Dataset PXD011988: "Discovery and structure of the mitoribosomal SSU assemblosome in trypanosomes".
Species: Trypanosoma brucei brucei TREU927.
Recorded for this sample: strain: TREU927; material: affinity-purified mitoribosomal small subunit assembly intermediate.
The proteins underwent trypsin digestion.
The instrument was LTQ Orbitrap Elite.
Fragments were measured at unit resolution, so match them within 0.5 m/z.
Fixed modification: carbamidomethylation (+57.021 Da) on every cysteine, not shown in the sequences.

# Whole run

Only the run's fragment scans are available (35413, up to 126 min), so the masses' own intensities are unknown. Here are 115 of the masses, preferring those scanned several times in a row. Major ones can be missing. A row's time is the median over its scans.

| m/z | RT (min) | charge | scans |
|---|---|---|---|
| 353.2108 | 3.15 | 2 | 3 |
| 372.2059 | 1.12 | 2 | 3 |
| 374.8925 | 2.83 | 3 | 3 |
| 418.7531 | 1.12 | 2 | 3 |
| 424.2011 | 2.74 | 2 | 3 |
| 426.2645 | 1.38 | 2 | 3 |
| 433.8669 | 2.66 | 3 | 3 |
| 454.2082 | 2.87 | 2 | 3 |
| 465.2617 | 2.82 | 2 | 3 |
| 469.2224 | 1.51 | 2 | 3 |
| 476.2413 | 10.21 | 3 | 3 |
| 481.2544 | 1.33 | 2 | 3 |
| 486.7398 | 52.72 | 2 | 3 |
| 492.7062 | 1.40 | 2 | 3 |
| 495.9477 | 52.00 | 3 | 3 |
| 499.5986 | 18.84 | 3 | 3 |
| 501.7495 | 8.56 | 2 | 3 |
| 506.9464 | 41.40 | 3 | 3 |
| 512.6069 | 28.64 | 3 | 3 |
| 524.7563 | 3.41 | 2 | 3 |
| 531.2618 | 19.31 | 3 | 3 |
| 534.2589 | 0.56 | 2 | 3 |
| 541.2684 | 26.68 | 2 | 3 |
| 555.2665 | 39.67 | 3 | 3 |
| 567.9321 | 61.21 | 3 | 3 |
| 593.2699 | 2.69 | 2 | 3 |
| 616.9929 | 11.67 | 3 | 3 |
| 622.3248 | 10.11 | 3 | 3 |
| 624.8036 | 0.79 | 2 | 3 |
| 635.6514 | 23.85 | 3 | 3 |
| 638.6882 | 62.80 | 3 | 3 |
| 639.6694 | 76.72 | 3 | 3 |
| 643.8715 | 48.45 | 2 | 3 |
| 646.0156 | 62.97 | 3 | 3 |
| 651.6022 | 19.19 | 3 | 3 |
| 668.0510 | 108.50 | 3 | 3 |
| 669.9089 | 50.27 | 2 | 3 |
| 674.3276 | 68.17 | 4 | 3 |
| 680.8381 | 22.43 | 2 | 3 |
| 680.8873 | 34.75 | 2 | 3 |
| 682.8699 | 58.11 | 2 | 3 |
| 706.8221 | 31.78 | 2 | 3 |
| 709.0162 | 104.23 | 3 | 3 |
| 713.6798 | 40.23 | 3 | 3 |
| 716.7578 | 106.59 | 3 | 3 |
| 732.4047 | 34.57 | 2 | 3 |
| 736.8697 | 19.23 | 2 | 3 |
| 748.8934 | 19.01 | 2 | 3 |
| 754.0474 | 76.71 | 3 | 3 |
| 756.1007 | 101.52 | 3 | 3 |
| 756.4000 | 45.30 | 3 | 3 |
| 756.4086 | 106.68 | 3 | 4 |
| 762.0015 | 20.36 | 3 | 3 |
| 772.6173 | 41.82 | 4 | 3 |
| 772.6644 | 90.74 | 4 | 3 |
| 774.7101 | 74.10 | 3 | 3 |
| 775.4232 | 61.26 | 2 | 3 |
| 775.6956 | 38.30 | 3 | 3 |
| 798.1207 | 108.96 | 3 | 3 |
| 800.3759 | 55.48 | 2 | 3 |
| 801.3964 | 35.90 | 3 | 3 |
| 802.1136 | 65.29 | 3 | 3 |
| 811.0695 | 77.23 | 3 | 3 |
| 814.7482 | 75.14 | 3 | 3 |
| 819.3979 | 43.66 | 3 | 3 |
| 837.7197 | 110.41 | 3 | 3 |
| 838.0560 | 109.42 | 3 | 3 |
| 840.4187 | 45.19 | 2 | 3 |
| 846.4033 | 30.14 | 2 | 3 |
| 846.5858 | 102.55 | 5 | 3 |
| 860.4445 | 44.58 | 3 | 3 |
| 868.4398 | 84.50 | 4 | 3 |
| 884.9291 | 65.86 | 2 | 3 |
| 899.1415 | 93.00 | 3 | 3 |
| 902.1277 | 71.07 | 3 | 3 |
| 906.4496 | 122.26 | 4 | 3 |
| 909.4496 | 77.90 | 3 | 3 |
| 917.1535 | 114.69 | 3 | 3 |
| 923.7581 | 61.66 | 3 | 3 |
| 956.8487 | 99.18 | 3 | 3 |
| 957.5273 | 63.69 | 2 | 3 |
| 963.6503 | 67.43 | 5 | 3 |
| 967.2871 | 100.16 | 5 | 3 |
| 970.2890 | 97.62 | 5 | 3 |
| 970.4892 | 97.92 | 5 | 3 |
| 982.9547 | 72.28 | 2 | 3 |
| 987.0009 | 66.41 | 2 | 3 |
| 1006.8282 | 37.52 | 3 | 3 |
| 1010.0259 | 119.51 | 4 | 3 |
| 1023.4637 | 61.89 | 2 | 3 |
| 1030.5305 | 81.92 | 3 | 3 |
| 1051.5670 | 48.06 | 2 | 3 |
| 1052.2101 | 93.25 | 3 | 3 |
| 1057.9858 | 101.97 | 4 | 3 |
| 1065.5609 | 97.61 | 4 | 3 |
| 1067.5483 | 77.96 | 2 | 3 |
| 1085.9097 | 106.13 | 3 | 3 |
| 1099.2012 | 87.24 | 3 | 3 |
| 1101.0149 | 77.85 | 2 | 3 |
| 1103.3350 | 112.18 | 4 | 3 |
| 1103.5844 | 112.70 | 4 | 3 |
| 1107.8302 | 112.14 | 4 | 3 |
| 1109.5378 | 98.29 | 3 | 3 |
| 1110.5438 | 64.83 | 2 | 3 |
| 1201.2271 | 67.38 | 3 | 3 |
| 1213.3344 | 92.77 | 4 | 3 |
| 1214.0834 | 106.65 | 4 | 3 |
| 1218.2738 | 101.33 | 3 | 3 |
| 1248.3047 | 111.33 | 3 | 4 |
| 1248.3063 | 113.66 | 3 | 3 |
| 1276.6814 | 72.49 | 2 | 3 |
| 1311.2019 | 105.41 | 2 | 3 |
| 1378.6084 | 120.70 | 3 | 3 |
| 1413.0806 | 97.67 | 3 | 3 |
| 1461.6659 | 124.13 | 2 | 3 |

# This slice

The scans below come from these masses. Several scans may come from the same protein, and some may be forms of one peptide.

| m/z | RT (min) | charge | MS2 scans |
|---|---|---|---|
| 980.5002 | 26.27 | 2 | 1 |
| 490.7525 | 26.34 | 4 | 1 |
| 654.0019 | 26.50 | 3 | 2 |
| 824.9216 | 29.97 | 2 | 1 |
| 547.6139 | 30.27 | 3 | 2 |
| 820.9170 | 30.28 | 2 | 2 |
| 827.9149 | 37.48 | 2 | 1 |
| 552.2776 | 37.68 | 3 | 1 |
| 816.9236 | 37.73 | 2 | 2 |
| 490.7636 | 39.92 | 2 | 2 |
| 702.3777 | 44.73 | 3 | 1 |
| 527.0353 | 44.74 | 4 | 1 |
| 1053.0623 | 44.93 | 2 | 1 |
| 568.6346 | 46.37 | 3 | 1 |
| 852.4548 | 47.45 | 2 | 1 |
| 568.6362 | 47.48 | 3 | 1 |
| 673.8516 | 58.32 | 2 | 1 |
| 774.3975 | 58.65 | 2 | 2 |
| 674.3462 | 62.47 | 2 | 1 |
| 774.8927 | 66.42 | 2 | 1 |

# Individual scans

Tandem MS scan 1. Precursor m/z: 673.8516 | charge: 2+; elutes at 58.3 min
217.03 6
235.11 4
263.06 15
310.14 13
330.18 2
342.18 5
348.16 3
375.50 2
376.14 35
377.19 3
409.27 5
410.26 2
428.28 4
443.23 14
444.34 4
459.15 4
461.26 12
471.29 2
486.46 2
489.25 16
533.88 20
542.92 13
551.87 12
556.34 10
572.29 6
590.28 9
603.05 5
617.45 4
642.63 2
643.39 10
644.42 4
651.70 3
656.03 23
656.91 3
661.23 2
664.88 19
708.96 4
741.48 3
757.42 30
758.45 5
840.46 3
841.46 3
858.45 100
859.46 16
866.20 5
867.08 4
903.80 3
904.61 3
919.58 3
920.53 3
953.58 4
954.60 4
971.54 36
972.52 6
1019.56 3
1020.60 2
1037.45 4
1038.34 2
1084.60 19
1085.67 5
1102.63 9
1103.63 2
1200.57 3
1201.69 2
Putative IDs:
1. FDLLTNSFVYK (0.99)
Source protein: NUDIX hydrolase, conserved (Tb11.01.7290, Q381M2)
Assignments: 235.11 = a2; 263.06 = b2; 310.14 = y2; 348.16 = a3; 376.14 = b3; 377.19 = b3 M+1; 409.27 = y3; 461.26 = a4; 471.29 = b4-H2O; 486.46 = y8++; 489.25 = b4; 533.88 = y9-H2O++; 542.92 = y9++; 556.34 = y4; 572.29 = b5-H2O; 590.28 = b5; 643.39 = y5; 644.42 = y5 M+1; 664.88 = p-H2O++; 757.42 = y6; 758.45 = y6 M+1; 840.46 = y7-H2O; 841.46 = y7-NH3; 858.45 = y7; 859.46 = y7 M+1; 920.53 = b8-H2O; 953.58 = y8-H2O; 971.54 = y8; 972.52 = y8 M+1; 1019.56 = b9-H2O; 1037.45 = b9; 1038.34 = b9 M+1; 1084.60 = y9; 1085.67 = y9 M+1; 1200.57 = b10; 1201.69 = b10 M+1

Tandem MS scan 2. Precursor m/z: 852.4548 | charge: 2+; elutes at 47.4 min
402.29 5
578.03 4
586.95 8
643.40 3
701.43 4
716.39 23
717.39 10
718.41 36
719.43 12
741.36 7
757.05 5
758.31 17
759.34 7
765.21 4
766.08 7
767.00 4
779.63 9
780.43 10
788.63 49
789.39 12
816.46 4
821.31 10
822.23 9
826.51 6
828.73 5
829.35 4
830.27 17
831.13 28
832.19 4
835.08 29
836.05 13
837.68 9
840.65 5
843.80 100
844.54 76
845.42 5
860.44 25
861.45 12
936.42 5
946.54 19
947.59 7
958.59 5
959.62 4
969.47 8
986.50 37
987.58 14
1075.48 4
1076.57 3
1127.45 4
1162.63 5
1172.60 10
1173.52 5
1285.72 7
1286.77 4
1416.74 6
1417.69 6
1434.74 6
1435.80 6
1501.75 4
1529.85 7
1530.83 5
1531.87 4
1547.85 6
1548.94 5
Putative IDs:
1. RLANSSEVEWLMLR (0.90)
Source protein: NUDIX hydrolase, conserved (Tb11.01.7290, Q381M2)
Assignments: 402.29 = y3-NH3; 701.43 = y5-NH3; 718.41 = y5; 719.43 = y5 M+1; 741.36 = b7-NH3; 758.31 = b7; 759.34 = b7 M+1; 843.80 = p-H2O++; 946.54 = y7; 947.59 = y7 M+1; 958.59 = a9; 969.47 = b9-NH3; 986.50 = b9; 987.58 = b9 M+1; 1075.48 = y8; 1162.63 = y9; 1172.60 = b10; 1173.52 = b10 M+1; 1285.72 = b11; 1286.77 = b11 M+1; 1417.69 = y12-NH3; 1434.74 = y12; 1435.80 = y12 M+1; 1501.75 = a13; 1547.85 = y13; 1548.94 = y13 M+1

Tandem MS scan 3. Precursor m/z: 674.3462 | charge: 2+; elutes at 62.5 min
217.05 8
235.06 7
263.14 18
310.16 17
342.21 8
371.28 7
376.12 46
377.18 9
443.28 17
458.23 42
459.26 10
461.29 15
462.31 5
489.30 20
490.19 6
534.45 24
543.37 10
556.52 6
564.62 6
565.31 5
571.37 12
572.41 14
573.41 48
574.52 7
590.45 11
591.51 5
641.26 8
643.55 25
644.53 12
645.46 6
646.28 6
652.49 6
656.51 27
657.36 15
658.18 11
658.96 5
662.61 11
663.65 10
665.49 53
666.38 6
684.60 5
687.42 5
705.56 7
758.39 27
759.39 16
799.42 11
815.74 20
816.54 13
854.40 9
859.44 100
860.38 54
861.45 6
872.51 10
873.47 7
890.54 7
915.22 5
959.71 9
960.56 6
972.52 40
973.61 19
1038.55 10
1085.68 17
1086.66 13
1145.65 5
Relative to scan 1, this peptide measures about 0.99 Da heavier. Recurring here: that scan's b2, b3, b4, b5, y2, y4 and y9++.
Putative IDs:
1. FDLLTN(+0.98)SFVYK (0.99)
Source protein: NUDIX hydrolase, conserved (Tb11.01.7290, Q381M2)
Assignments: 235.06 = a2; 263.14 = b2; 310.16 = y2; 376.12 = b3; 377.18 = b3 M+1; 461.29 = a4; 489.30 = b4; 490.19 = b4 M+1; 534.45 = y9-H2O++; 543.37 = y9++; 556.52 = y4; 572.41 = b5-H2O; 590.45 = b5; 591.51 = b5 M+1; 665.49 = p-H2O++; 687.42 = b6-H2O; 705.56 = b6; 758.39 = y6; 759.39 = y6 M+1; 859.44 = y7; 860.38 = y7 M+1; 972.52 = y8; 973.61 = y8 M+1; 1038.55 = b9; 1085.68 = y9; 1086.66 = y9 M+1

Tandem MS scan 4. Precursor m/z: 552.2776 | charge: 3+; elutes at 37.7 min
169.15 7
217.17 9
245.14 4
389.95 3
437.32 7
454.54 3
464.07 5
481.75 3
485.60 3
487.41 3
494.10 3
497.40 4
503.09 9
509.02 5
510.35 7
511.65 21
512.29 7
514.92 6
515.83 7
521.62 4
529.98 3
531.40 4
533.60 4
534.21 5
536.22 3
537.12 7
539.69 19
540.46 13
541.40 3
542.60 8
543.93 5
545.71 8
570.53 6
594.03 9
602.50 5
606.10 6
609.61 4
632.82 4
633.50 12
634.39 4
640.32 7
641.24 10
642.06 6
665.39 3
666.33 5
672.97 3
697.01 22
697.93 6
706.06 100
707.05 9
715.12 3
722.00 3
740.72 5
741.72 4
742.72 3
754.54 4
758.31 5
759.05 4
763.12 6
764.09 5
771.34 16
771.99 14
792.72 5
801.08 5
Putative IDs:
1. LMEAAIQQDPVYVR plus a sodium ion in place of a proton (+21.982 Da), site not determined (0.90)
Source protein: NUDIX hydrolase, conserved (Tb11.01.7290, Q381M2)
Assignments: 217.17 = a2; 245.14 = b2; 437.32 = y3; 503.09 = b9-H2O++; 511.65 = b9++; 633.50 = y5; 634.39 = y5 M+1; 641.24 = y11++; 697.01 = y12-H2O++; 706.06 = y12++; 771.34 = y13++

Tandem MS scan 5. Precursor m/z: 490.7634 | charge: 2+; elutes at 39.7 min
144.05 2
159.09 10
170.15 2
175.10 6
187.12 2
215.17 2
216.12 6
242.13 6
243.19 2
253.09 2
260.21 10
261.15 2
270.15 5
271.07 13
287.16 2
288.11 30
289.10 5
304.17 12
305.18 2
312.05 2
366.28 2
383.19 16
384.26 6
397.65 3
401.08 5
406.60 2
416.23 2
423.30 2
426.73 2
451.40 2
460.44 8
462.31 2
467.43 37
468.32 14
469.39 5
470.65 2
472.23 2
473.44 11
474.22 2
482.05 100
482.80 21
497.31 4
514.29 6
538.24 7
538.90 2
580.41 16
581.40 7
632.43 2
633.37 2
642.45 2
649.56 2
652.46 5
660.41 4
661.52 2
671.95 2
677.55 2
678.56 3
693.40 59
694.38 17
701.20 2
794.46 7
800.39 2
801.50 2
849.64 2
Putative IDs:
1. WTLLYER (0.99)
Source protein: NUDIX hydrolase, conserved (Tb11.01.7290, Q381M2)
Assignments: 175.10 = y1; 260.21 = a2; 270.15 = b2-H2O; 271.07 = b2-NH3; 288.11 = b2; 304.17 = y2; 383.19 = b3-H2O; 401.08 = b3; 467.43 = y3; 468.32 = y3 M+1; 482.05 = p-H2O++; 514.29 = b4; 580.41 = y4; 581.40 = y4 M+1; 693.40 = y5; 694.38 = y5 M+1; 794.46 = y6

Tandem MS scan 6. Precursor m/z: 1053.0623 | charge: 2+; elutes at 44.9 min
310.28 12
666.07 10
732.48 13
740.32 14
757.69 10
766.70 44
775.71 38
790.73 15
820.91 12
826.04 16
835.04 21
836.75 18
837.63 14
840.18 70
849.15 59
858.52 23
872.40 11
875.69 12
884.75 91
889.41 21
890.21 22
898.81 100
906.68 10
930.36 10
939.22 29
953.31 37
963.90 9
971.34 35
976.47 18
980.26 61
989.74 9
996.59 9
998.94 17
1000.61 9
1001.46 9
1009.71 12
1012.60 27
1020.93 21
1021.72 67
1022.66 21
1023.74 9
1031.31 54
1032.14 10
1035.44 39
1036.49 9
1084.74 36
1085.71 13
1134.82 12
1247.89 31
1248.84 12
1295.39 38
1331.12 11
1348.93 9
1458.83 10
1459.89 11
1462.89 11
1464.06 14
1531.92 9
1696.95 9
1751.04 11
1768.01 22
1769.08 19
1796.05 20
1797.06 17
Against scan 1, this peptide measures about 758.42 Da heavier. The peaks in common include scan 1's y7 and y9. Shifted by that mass: that scan's b2 to 1021.72 (b9 here), b3 to 1134.82 (b10 here), b4 to 1247.89 (b11 here), b5 to 1348.93 (b12 here), b9 to 1796.05 (b16 here).
Putative IDs:
1. LSHPPARFDLLTNSFVYK (0.99)
Source protein: NUDIX hydrolase, conserved (Tb11.01.7290, Q381M2)
Assignments: 310.28 = y2 or a3; 775.71 = b14++; 849.15 = b15++; 858.52 = y7; 875.69 = y15-H2O++; 884.75 = y15++; 898.81 = b16++; 906.68 = b8; 953.31 = y16++; 980.26 = b17++; 996.59 = y17++; 1021.72 = b9; 1022.66 = b9 M+1; 1084.74 = y9; 1085.71 = y9 M+1; 1134.82 = b10; 1247.89 = b11; 1248.84 = b11 M+1; 1348.93 = b12; 1462.89 = b13; 1531.92 = b14-H2O; 1696.95 = b15; 1751.04 = y15-NH3; 1768.01 = y15; 1769.08 = y15 M+1; 1796.05 = b16; 1797.06 = b16 M+1

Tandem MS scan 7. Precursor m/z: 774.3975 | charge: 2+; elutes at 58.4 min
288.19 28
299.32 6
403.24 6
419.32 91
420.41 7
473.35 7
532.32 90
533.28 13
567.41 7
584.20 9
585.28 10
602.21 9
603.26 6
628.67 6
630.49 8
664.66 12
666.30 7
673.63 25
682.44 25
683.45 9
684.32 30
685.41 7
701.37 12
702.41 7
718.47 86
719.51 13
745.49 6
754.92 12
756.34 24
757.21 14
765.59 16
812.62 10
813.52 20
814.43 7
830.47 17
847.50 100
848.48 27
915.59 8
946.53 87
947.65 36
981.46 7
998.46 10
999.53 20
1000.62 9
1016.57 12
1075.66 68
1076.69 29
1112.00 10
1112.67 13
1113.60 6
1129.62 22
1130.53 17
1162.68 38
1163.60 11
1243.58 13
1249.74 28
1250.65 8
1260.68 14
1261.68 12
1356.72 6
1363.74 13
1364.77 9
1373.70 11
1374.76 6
Compared with scan 2, the neutral mass is about 156.11 Da lighter. The peaks in common include scan 2's y5, y7, y8 and y9. Shifted by that mass: that scan's b7 to 602.21 (b6 here), b9 to 830.47 (b8 here), b10 to 1016.57 (b9 here), b11 to 1129.62 (b10 here).
Putative IDs:
1. LANSSEVEWLMLR (0.99)
Source protein: NUDIX hydrolase, conserved (Tb11.01.7290, Q381M2)
Assignments: 288.19 = y2; 299.32 = b3; 419.32 = y3; 420.41 = y3 M+1; 473.35 = b5; 532.32 = y4; 533.28 = y4 M+1; 585.28 = b6-NH3; 602.21 = b6; 682.44 = y11++; 684.32 = b7-NH3; 685.41 = b7-NH3 M+1; 701.37 = b7; 702.41 = b7 M+1; 718.47 = y5; 719.51 = y5 M+1; 765.59 = p-H2O++; 813.52 = b8-NH3; 814.43 = b8-NH3 M+1; 830.47 = b8; 847.50 = y6; 848.48 = y6 M+1; 946.53 = y7; 947.65 = y7 M+1; 998.46 = b9-H2O; 999.53 = b9-NH3; 1000.62 = b9-NH3 M+1; 1016.57 = b9; 1075.66 = y8; 1076.69 = y8 M+1; 1112.67 = b10-NH3; 1113.60 = b10-NH3 M+1; 1129.62 = b10; 1130.53 = b10 M+1; 1162.68 = y9; 1163.60 = y9 M+1; 1243.58 = b11-NH3; 1249.74 = y10; 1250.65 = y10 M+1; 1260.68 = b11; 1261.68 = b11 M+1; 1356.72 = b12-NH3; 1363.74 = y11; 1364.77 = y11 M+1; 1373.70 = b12; 1374.76 = b12 M+1

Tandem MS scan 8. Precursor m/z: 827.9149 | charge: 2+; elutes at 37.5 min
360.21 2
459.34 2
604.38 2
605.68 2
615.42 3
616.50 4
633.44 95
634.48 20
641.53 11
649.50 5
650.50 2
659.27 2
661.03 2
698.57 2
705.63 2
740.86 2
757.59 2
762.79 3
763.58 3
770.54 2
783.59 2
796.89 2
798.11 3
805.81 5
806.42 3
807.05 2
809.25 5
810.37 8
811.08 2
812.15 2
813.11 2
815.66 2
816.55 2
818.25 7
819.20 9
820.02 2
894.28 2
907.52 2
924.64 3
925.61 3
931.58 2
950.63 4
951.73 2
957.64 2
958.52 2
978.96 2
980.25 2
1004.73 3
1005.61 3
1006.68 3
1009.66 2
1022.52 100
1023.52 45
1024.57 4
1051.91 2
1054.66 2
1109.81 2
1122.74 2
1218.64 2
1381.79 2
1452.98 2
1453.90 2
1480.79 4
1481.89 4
Putative IDs: no reliable match

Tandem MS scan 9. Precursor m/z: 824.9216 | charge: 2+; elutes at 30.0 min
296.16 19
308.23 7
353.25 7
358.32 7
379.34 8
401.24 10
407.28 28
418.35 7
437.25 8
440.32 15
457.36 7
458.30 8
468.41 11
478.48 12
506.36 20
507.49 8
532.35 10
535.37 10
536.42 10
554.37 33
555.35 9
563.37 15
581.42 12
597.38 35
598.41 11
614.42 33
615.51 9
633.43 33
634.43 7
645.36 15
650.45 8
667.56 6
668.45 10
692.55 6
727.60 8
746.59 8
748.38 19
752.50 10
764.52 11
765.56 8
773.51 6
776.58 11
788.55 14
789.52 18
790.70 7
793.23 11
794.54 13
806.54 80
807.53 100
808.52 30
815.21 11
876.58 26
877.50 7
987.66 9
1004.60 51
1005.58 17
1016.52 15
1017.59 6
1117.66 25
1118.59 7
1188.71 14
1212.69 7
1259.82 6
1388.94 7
Putative IDs:
1. LM(+15.99)EAAIQQDPVYVR (0.99)
Source protein: NUDIX hydrolase, conserved (Tb11.01.7290, Q381M2)
Assignments: 437.25 = y3; 532.35 = b5; 536.42 = y4; 633.43 = y5; 634.43 = y5 M+1; 645.36 = b6; 748.38 = y6; 773.51 = b7; 876.58 = y7; 877.50 = y7 M+1; 1004.60 = y8; 1005.58 = y8 M+1; 1016.52 = b9; 1017.59 = b9 M+1; 1117.66 = y9; 1118.59 = y9 M+1; 1188.71 = y10; 1212.69 = b11; 1259.82 = y11

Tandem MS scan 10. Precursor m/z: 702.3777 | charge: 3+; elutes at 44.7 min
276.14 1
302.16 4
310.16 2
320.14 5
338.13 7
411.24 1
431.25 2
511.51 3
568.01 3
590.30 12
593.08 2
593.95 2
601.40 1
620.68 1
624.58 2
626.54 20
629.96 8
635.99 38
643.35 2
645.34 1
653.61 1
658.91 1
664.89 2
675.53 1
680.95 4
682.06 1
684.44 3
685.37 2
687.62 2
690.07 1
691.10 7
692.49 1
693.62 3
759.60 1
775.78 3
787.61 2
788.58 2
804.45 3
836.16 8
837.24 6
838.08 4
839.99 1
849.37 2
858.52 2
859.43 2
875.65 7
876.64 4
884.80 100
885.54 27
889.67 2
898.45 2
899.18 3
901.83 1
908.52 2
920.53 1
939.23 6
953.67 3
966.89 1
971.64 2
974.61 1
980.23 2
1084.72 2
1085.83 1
The same neutral mass as scan 6, in a different charge state and at about the same time. Shared peaks include scan 6's b16++, y9 and y15++.
Putative IDs:
1. LSHPPARFDLLTNSFVYK (0.99)
Source protein: NUDIX hydrolase, conserved (Tb11.01.7290, Q381M2)
Assignments: 302.16 = b6++; 320.14 = b3-H2O; 338.13 = b3; 568.01 = b10++; 590.30 = y15+++; 624.58 = b11++; 629.96 = y16-H2O+++; 635.99 = y16+++; 787.61 = y13++; 836.16 = y14++; 875.65 = y15-H2O++; 884.80 = y15++; 898.45 = b16++; 1084.72 = y9; 1085.83 = y9 M+1

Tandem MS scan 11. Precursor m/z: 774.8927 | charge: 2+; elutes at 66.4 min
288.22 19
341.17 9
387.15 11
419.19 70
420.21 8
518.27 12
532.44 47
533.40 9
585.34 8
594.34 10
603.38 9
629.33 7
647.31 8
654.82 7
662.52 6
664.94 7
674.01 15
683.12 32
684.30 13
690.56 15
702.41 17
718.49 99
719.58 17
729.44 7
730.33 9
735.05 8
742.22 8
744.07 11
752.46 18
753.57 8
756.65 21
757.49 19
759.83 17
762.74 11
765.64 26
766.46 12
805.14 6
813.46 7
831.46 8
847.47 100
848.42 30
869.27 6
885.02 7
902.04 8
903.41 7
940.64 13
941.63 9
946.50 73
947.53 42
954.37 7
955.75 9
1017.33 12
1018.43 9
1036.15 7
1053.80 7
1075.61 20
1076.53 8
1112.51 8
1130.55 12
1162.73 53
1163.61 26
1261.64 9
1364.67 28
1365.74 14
Compared with scan 7, this peptide measures about 0.99 Da heavier. Recurring here: that scan's y2, y3, y4, y6, y7, y8 and y9.
Putative IDs:
1. LAN(+0.98)SSEVEWLMLR (0.95)
Source protein: NUDIX hydrolase, conserved (Tb11.01.7290, Q381M2)
Assignments: 288.22 = y2; 387.15 = b4; 419.19 = y3; 420.21 = y3 M+1; 532.44 = y4; 533.40 = y4 M+1; 585.34 = b6-H2O; 603.38 = b6; 674.01 = y11-H2O++; 683.12 = y11++; 702.41 = b7; 718.49 = y5 or y12++; 813.46 = b8-H2O; 831.46 = b8; 847.47 = y6; 848.42 = y6 M+1; 946.50 = y7; 947.53 = y7 M+1; 1075.61 = y8; 1076.53 = y8 M+1; 1112.51 = b10-H2O; 1130.55 = b10; 1162.73 = y9; 1163.61 = y9 M+1; 1261.64 = b11; 1364.67 = y11; 1365.74 = y11 M+1

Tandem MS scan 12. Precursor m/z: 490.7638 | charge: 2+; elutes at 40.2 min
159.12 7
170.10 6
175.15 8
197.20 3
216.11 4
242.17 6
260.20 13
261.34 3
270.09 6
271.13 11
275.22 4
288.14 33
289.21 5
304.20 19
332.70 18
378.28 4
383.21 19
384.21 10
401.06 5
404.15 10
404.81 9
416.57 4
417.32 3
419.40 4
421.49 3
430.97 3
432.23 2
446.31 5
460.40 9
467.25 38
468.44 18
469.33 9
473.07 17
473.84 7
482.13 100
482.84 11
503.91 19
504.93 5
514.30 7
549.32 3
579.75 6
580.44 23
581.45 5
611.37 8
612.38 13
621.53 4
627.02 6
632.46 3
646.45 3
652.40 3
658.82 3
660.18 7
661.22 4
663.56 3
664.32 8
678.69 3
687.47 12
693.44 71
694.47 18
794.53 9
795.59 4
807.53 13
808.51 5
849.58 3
Same precursor as scan 5. Recurring here: that scan's b2, b4, y1, y2, y3, y4, y5 and y6.
Putative IDs:
1. WTLLYER (0.99)
Source protein: NUDIX hydrolase, conserved (Tb11.01.7290, Q381M2)
Assignments: 175.15 = y1; 260.20 = a2; 270.09 = b2-H2O; 271.13 = b2-NH3; 288.14 = b2; 304.20 = y2; 383.21 = b3-H2O; 467.25 = y3; 482.13 = p-H2O++; 514.30 = b4; 580.44 = y4; 581.45 = y4 M+1; 693.44 = y5; 694.47 = y5 M+1; 794.53 = y6; 795.59 = y6 M+1

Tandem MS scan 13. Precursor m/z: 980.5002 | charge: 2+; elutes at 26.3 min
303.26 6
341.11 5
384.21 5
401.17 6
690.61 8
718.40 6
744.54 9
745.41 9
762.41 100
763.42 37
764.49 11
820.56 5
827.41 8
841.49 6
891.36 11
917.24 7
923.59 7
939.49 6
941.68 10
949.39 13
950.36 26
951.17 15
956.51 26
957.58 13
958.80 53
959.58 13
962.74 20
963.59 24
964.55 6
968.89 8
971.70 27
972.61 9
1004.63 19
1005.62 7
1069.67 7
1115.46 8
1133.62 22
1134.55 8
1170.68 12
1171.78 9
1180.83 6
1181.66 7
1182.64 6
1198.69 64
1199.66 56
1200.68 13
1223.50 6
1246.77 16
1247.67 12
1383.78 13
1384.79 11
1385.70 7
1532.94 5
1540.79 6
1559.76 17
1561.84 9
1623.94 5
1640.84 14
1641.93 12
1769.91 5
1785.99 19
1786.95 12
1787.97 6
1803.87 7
Putative IDs:
1. YRTGVHIELEPTYPER (0.99)
Source protein: NUDIX hydrolase, conserved (Tb11.01.7290, Q381M2)
Assignments: 303.26 = b2-NH3; 384.21 = y3-NH3; 401.17 = y3; 762.41 = y6; 763.42 = y6 M+1; 827.41 = b7; 891.36 = y7; 939.49 = b8-NH3; 956.51 = b8; 957.58 = b8 M+1; 971.70 = p-H2O++; 1004.63 = y8; 1005.62 = y8 M+1; 1069.67 = b9; 1133.62 = y9; 1134.55 = y9 M+1; 1170.68 = a10; 1181.66 = b10-NH3; 1182.64 = b10-NH3 M+1; 1198.69 = b10; 1199.66 = b10 M+1; 1246.77 = y10; 1247.67 = y10 M+1; 1383.78 = y11; 1384.79 = y11 M+1; 1559.76 = b13; 1623.94 = y14-NH3; 1640.84 = y14; 1641.93 = y14 M+1; 1785.99 = b15; 1786.95 = b15 M+1

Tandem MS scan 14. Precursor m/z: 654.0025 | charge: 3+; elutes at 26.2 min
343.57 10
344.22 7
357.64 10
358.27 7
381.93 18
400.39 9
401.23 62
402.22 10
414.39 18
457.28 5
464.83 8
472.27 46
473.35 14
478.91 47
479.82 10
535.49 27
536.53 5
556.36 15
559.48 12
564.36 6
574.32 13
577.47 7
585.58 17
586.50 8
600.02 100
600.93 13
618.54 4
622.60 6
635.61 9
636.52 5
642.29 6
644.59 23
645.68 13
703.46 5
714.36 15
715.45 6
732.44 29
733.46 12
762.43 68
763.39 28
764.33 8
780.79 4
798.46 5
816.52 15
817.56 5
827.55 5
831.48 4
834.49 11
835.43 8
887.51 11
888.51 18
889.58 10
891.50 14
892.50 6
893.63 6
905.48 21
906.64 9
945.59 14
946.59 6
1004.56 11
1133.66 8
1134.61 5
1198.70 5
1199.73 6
Same neutral mass as scan 13, at another charge and at about the same time. Shared peaks include scan 13's b7, b10, y3, y6, y7, y8 and y9.
Putative IDs:
1. YRTGVHIELEPTYPER (0.99)
Source protein: NUDIX hydrolase, conserved (Tb11.01.7290, Q381M2)
Assignments: 357.64 = b6++ or b9+++; 381.93 = y6++; 400.39 = b10+++; 401.23 = y3; 402.22 = y3 M+1; 414.39 = b7++; 478.91 = b8++; 535.49 = b9++; 564.36 = y4; 577.47 = b5; 600.02 = b10++ or y15+++; 714.36 = b6; 715.45 = b6 M+1; 762.43 = y6; 763.39 = y6 M+1; 827.55 = b7; 891.50 = y7; 892.50 = y7 M+1; 1004.56 = y8; 1133.66 = y9; 1134.61 = y9 M+1; 1198.70 = b10

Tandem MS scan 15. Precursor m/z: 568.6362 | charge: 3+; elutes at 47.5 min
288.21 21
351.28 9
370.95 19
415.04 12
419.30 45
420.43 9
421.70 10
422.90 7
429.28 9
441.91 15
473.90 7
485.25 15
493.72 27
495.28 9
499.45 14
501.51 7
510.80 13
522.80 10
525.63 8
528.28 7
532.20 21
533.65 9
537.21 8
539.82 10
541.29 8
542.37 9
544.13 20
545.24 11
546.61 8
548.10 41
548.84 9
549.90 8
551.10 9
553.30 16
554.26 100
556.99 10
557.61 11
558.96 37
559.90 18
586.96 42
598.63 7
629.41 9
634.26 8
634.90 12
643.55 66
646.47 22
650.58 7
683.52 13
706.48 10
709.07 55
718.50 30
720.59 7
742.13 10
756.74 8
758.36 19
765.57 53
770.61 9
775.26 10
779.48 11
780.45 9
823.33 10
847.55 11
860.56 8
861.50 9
Compared with scan 7, this peptide measures about 156.11 Da heavier. Recurring here: scan 7's y2, y3, y4, y5 and y6. Moved by the same mass: scan 7's b5 to 629.41 (b6 here), b6 to 758.36 (b7 here).
Putative IDs:
1. RLANSSEVEWLMLR (0.99)
Source protein: NUDIX hydrolase, conserved (Tb11.01.7290, Q381M2)
Assignments: 288.21 = y2; 419.30 = y3; 420.43 = y3 M+1; 429.28 = b8++; 473.90 = y7++; 493.72 = b9++; 532.20 = y4; 542.37 = b5; 586.96 = b10++; 629.41 = b6; 643.55 = b11++; 709.07 = b12++; 718.50 = y5; 758.36 = b7; 765.57 = b13++; 847.55 = y6

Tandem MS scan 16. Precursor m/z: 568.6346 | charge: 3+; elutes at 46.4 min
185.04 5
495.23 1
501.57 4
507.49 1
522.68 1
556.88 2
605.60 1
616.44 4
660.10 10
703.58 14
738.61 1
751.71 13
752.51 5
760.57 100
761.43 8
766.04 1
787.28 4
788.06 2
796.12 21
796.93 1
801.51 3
Putative IDs:
1. LANSSEVEWLMLRR (0.90)
Source protein: NUDIX hydrolase, conserved (Tb11.01.7290, Q381M2)
Assignments: 185.04 = b2; 616.44 = y9++; 660.10 = y10++; 703.58 = y11++; 751.71 = y12-H2O++ or y12-NH3++; 760.57 = y12++; 796.12 = y13++

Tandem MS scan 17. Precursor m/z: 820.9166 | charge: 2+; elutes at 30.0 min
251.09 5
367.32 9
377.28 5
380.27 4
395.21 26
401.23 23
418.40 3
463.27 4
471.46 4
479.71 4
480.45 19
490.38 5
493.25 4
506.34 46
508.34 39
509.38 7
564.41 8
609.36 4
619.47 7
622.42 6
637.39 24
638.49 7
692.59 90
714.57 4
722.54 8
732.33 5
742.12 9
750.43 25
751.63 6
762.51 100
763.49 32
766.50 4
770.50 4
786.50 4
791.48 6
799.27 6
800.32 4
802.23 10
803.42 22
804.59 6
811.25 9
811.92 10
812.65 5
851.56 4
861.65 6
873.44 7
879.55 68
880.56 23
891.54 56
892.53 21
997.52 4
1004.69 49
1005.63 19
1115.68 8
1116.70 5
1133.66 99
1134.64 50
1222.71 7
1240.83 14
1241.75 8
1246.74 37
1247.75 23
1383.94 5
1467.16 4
Against scan 14, the neutral mass is about 319.17 Da lighter. The peaks in common include that scan's y3, y4, y6, y7, y8 and y9. Shifted by that mass: scan 14's b6 to 395.21 (b4 here), b7 to 508.34 (b5 here), b10 to 879.55 (b8 here).
Putative IDs:
1. TGVHIELEPTYPER (0.99)
Source protein: NUDIX hydrolase, conserved (Tb11.01.7290, Q381M2)
Assignments: 367.32 = a4; 377.28 = b4-H2O; 395.21 = b4; 401.23 = y3; 480.45 = a5; 490.38 = b5-H2O; 508.34 = b5; 509.38 = b5 M+1; 564.41 = y4; 609.36 = a6; 619.47 = b6-H2O; 637.39 = b6; 638.49 = b6 M+1; 692.59 = y11++; 722.54 = a7; 742.12 = y12++; 750.43 = b7; 762.51 = y6; 763.49 = y6 M+1; 770.50 = y13++; 811.92 = p-H2O++; 851.56 = a8; 861.65 = b8-H2O; 873.44 = y7-H2O; 879.55 = b8; 880.56 = b8 M+1; 891.54 = y7; 892.53 = y7 M+1; 1004.69 = y8; 1005.63 = y8 M+1; 1115.68 = y9-H2O; 1133.66 = y9; 1134.64 = y9 M+1; 1222.71 = b11-H2O; 1240.83 = b11; 1241.75 = b11 M+1; 1246.74 = y10; 1247.75 = y10 M+1

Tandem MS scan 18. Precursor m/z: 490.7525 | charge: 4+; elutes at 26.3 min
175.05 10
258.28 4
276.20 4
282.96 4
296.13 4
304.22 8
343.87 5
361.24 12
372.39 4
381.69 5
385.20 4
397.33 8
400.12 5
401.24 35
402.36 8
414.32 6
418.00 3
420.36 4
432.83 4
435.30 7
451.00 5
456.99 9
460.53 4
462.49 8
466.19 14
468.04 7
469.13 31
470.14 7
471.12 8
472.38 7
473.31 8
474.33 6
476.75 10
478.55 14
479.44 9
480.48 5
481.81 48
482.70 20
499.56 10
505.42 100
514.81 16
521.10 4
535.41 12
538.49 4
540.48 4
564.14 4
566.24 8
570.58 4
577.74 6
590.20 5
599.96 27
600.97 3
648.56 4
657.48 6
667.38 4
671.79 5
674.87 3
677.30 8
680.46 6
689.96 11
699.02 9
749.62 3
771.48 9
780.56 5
Putative IDs:
1. YRTGVHIELEPTYPER (0.99)
Source protein: NUDIX hydrolase, conserved (Tb11.01.7290, Q381M2)
Assignments: 175.05 = y1; 304.22 = y2; 401.24 = y3; 402.36 = y3 M+1; 535.41 = b9++; 599.96 = b10++ or y15+++; 689.96 = b12-H2O++; 699.02 = b12++; 771.48 = b13-H2O++

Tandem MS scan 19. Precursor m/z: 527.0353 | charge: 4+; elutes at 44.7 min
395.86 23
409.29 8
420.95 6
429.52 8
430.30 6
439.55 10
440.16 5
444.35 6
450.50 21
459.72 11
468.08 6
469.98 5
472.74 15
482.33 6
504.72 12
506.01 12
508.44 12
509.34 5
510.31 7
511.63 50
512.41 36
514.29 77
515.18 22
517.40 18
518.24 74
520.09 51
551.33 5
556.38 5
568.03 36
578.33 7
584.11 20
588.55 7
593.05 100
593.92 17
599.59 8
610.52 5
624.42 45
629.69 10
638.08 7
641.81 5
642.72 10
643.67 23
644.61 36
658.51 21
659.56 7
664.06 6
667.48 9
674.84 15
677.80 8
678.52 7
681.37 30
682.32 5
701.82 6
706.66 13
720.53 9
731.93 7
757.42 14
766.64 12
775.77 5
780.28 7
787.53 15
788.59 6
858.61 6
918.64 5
Same neutral mass as scan 10, at another charge and at about the same time. The peaks in common include scan 10's b10++, b11++ and y13++.
Putative IDs:
1. LSHPPARFDLLTNSFVYK (0.99)
Source protein: NUDIX hydrolase, conserved (Tb11.01.7290, Q381M2)
Assignments: 409.29 = y3; 450.50 = b12+++; 511.63 = b9++; 514.29 = b5-H2O; 515.18 = b5-H2O M+1; 556.38 = y4; 568.03 = b10++; 624.42 = b11++; 674.84 = b12++; 731.93 = b13++; 757.42 = y6; 766.64 = b14-H2O++; 787.53 = y13++

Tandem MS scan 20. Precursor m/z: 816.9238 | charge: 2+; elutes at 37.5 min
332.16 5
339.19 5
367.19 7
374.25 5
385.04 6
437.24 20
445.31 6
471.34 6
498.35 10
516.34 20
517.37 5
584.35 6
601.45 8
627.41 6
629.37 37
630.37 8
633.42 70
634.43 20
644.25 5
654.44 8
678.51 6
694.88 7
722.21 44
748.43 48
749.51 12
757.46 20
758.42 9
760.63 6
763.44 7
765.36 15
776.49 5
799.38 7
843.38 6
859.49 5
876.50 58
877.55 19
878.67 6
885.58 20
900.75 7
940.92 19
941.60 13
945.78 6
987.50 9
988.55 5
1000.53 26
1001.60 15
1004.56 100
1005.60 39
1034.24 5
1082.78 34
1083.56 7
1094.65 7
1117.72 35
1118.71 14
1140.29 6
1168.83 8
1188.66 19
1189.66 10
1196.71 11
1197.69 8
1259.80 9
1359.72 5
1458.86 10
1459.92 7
Against scan 9, this peptide measures about 16.00 Da lighter. Shared peaks include scan 9's y3, y5, y6, y7, y8, y9, y10 and y11. Moved by the same mass: scan 9's b5 to 516.34, b6 to 629.37, b7 to 757.46, b9 to 1000.53, b11 to 1196.71.
Putative IDs:
1. LMEAAIQQDPVYVR (0.99)
Source protein: NUDIX hydrolase, conserved (Tb11.01.7290, Q381M2)
Assignments: 374.25 = b3; 437.24 = y3; 445.31 = b4; 498.35 = b5-H2O; 516.34 = b5; 517.37 = b5 M+1; 601.45 = a6; 629.37 = b6; 633.42 = y5; 634.43 = y5 M+1; 694.88 = y12++; 748.43 = y6; 749.51 = y6 M+1; 757.46 = b7; 758.42 = b7 M+1; 760.63 = y13++; 859.49 = y7-NH3; 876.50 = y7; 877.55 = y7 M+1; 885.58 = b8; 987.50 = y8-NH3; 988.55 = y8-NH3 M+1; 1000.53 = b9; 1001.60 = b9 M+1; 1004.56 = y8; 1005.60 = y8 M+1; 1117.72 = y9; 1118.71 = y9 M+1; 1188.66 = y10; 1189.66 = y10 M+1; 1196.71 = b11; 1197.69 = b11 M+1; 1259.80 = y11; 1359.72 = b12; 1458.86 = b13; 1459.92 = b13 M+1

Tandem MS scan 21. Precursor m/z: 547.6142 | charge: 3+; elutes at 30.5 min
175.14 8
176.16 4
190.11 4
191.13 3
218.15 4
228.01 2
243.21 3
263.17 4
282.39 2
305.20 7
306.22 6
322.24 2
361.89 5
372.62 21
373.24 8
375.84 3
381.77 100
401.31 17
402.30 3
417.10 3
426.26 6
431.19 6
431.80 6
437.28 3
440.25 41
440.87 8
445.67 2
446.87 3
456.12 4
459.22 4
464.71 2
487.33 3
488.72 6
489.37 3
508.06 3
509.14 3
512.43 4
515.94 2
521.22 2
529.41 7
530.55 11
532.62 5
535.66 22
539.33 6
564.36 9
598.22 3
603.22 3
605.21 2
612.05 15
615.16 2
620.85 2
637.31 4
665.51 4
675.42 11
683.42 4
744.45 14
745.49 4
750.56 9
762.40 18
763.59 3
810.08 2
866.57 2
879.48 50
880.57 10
The same neutral mass as scan 17, in a different charge state. Shared peaks include scan 17's b6, b7, b8, y3, y4 and y6.
Putative IDs:
1. TGVHIELEPTYPER (0.99)
Source protein: NUDIX hydrolase, conserved (Tb11.01.7290, Q381M2)
Assignments: 175.14 = y1; 375.84 = b7++; 381.77 = y6++; 401.31 = y3; 402.30 = y3 M+1; 440.25 = b8++; 530.55 = b10-H2O++; 539.33 = b10++; 564.36 = y4; 612.05 = b11-H2O++; 620.85 = b11++; 637.31 = b6; 665.51 = y5; 744.45 = y6-H2O; 750.56 = b7; 762.40 = y6; 763.59 = y6 M+1; 879.48 = b8; 880.57 = b8 M+1

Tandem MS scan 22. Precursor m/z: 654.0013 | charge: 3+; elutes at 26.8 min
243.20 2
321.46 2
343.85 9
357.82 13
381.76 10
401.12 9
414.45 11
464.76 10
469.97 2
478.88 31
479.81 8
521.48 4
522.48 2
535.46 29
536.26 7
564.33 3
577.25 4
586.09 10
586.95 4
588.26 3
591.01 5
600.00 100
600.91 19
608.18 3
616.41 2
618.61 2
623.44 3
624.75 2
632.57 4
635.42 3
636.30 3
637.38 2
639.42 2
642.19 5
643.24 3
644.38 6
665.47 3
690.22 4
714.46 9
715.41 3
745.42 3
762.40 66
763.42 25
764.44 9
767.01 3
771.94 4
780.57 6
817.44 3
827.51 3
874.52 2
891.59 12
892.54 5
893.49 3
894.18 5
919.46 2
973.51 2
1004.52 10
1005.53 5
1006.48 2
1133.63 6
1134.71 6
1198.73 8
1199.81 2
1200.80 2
Same precursor as scan 14. Shared peaks include scan 14's b10, y3, y4, y6, y6++, y7, y8 and y9.
Putative IDs:
1. YRTGVHIELEPTYPER (0.99)
Source protein: NUDIX hydrolase, conserved (Tb11.01.7290, Q381M2)
Assignments: 357.82 = b6++; 381.76 = y6++; 401.12 = y3; 414.45 = b7++; 478.88 = b8++; 535.46 = b9++; 564.33 = y4; 600.00 = b10++; 665.47 = y5; 714.46 = b6; 715.41 = b6 M+1; 745.42 = y6-NH3; 762.40 = y6; 763.42 = y6 M+1; 780.57 = b13++; 827.51 = b7; 874.52 = y7-NH3; 891.59 = y7; 892.54 = y7 M+1; 1004.52 = y8; 1005.53 = y8 M+1; 1133.63 = y9; 1198.73 = b10; 1199.81 = b10 M+1

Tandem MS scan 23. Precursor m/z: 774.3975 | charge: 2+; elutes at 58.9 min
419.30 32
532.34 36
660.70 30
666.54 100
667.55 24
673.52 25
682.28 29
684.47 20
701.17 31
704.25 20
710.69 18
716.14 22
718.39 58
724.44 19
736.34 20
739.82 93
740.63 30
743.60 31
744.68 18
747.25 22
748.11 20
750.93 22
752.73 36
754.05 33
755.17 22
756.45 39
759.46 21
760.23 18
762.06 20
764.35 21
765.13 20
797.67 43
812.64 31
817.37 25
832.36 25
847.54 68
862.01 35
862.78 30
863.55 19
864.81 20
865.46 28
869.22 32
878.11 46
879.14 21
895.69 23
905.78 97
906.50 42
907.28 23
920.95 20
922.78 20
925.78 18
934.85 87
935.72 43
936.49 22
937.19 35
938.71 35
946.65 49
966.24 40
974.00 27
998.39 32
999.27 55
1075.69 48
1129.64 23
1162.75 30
The same precursor as scan 7. Recurring here: that scan's b10, y3, y4, y5, y6, y7, y8 and y9.
Putative IDs:
1. LANSSEVEWLMLR (0.99)
Source protein: NUDIX hydrolase, conserved (Tb11.01.7290, Q381M2)
Assignments: 419.30 = y3; 532.34 = y4; 684.47 = b7-NH3; 718.39 = y5; 847.54 = y6; 946.65 = y7; 1075.69 = y8; 1129.64 = b10; 1162.75 = y9

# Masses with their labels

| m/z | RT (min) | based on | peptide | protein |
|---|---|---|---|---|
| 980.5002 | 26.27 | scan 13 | YRTGVHIELEPTYPER | NUDIX hydrolase, conserved (Q381M2) |
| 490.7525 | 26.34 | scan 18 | YRTGVHIELEPTYPER | NUDIX hydrolase, conserved (Q381M2) |
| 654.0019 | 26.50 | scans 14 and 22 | YRTGVHIELEPTYPER | NUDIX hydrolase, conserved (Q381M2) |
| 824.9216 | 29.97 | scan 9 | LM(+15.99)EAAIQQDPVYVR | NUDIX hydrolase, conserved (Q381M2) |
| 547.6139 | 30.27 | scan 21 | TGVHIELEPTYPER | NUDIX hydrolase, conserved (Q381M2) |
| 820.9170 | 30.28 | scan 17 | TGVHIELEPTYPER | NUDIX hydrolase, conserved (Q381M2) |
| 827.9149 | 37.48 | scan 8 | unknown | - |
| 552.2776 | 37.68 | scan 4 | LMEAAIQQDPVYVR with a sodium ion in place of a proton (+21.982 Da); the site is not settled | NUDIX hydrolase, conserved (Q381M2) |
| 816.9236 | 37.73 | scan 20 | LMEAAIQQDPVYVR | NUDIX hydrolase, conserved (Q381M2) |
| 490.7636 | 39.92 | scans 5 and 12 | WTLLYER | NUDIX hydrolase, conserved (Q381M2) |
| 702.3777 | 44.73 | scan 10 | LSHPPARFDLLTNSFVYK | NUDIX hydrolase, conserved (Q381M2) |
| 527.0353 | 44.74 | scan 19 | LSHPPARFDLLTNSFVYK | NUDIX hydrolase, conserved (Q381M2) |
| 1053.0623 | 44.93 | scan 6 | LSHPPARFDLLTNSFVYK | NUDIX hydrolase, conserved (Q381M2) |
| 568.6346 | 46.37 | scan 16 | LANSSEVEWLMLRR | NUDIX hydrolase, conserved (Q381M2) |
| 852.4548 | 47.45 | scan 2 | RLANSSEVEWLMLR | NUDIX hydrolase, conserved (Q381M2) |
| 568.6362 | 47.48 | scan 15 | RLANSSEVEWLMLR | NUDIX hydrolase, conserved (Q381M2) |
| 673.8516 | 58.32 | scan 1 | FDLLTNSFVYK | NUDIX hydrolase, conserved (Q381M2) |
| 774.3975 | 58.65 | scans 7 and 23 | LANSSEVEWLMLR | NUDIX hydrolase, conserved (Q381M2) |
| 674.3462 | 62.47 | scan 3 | FDLLTN(+0.98)SFVYK | NUDIX hydrolase, conserved (Q381M2) |
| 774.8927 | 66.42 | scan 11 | LAN(+0.98)SSEVEWLMLR | NUDIX hydrolase, conserved (Q381M2) |

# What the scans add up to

- Scans 1, 2, 3, 4, 5, 6, 7, 9, 10, 11, 12, 13, 14, 15, 16, 17, 18, 19, 20, 21, 22 and 23: 9 peptides of NUDIX hydrolase, conserved (Tb11.01.7290, Q381M2). These scans cover residues 83-100, 124-139, 186-199, 205-219 and 240-246 of its 395 residues.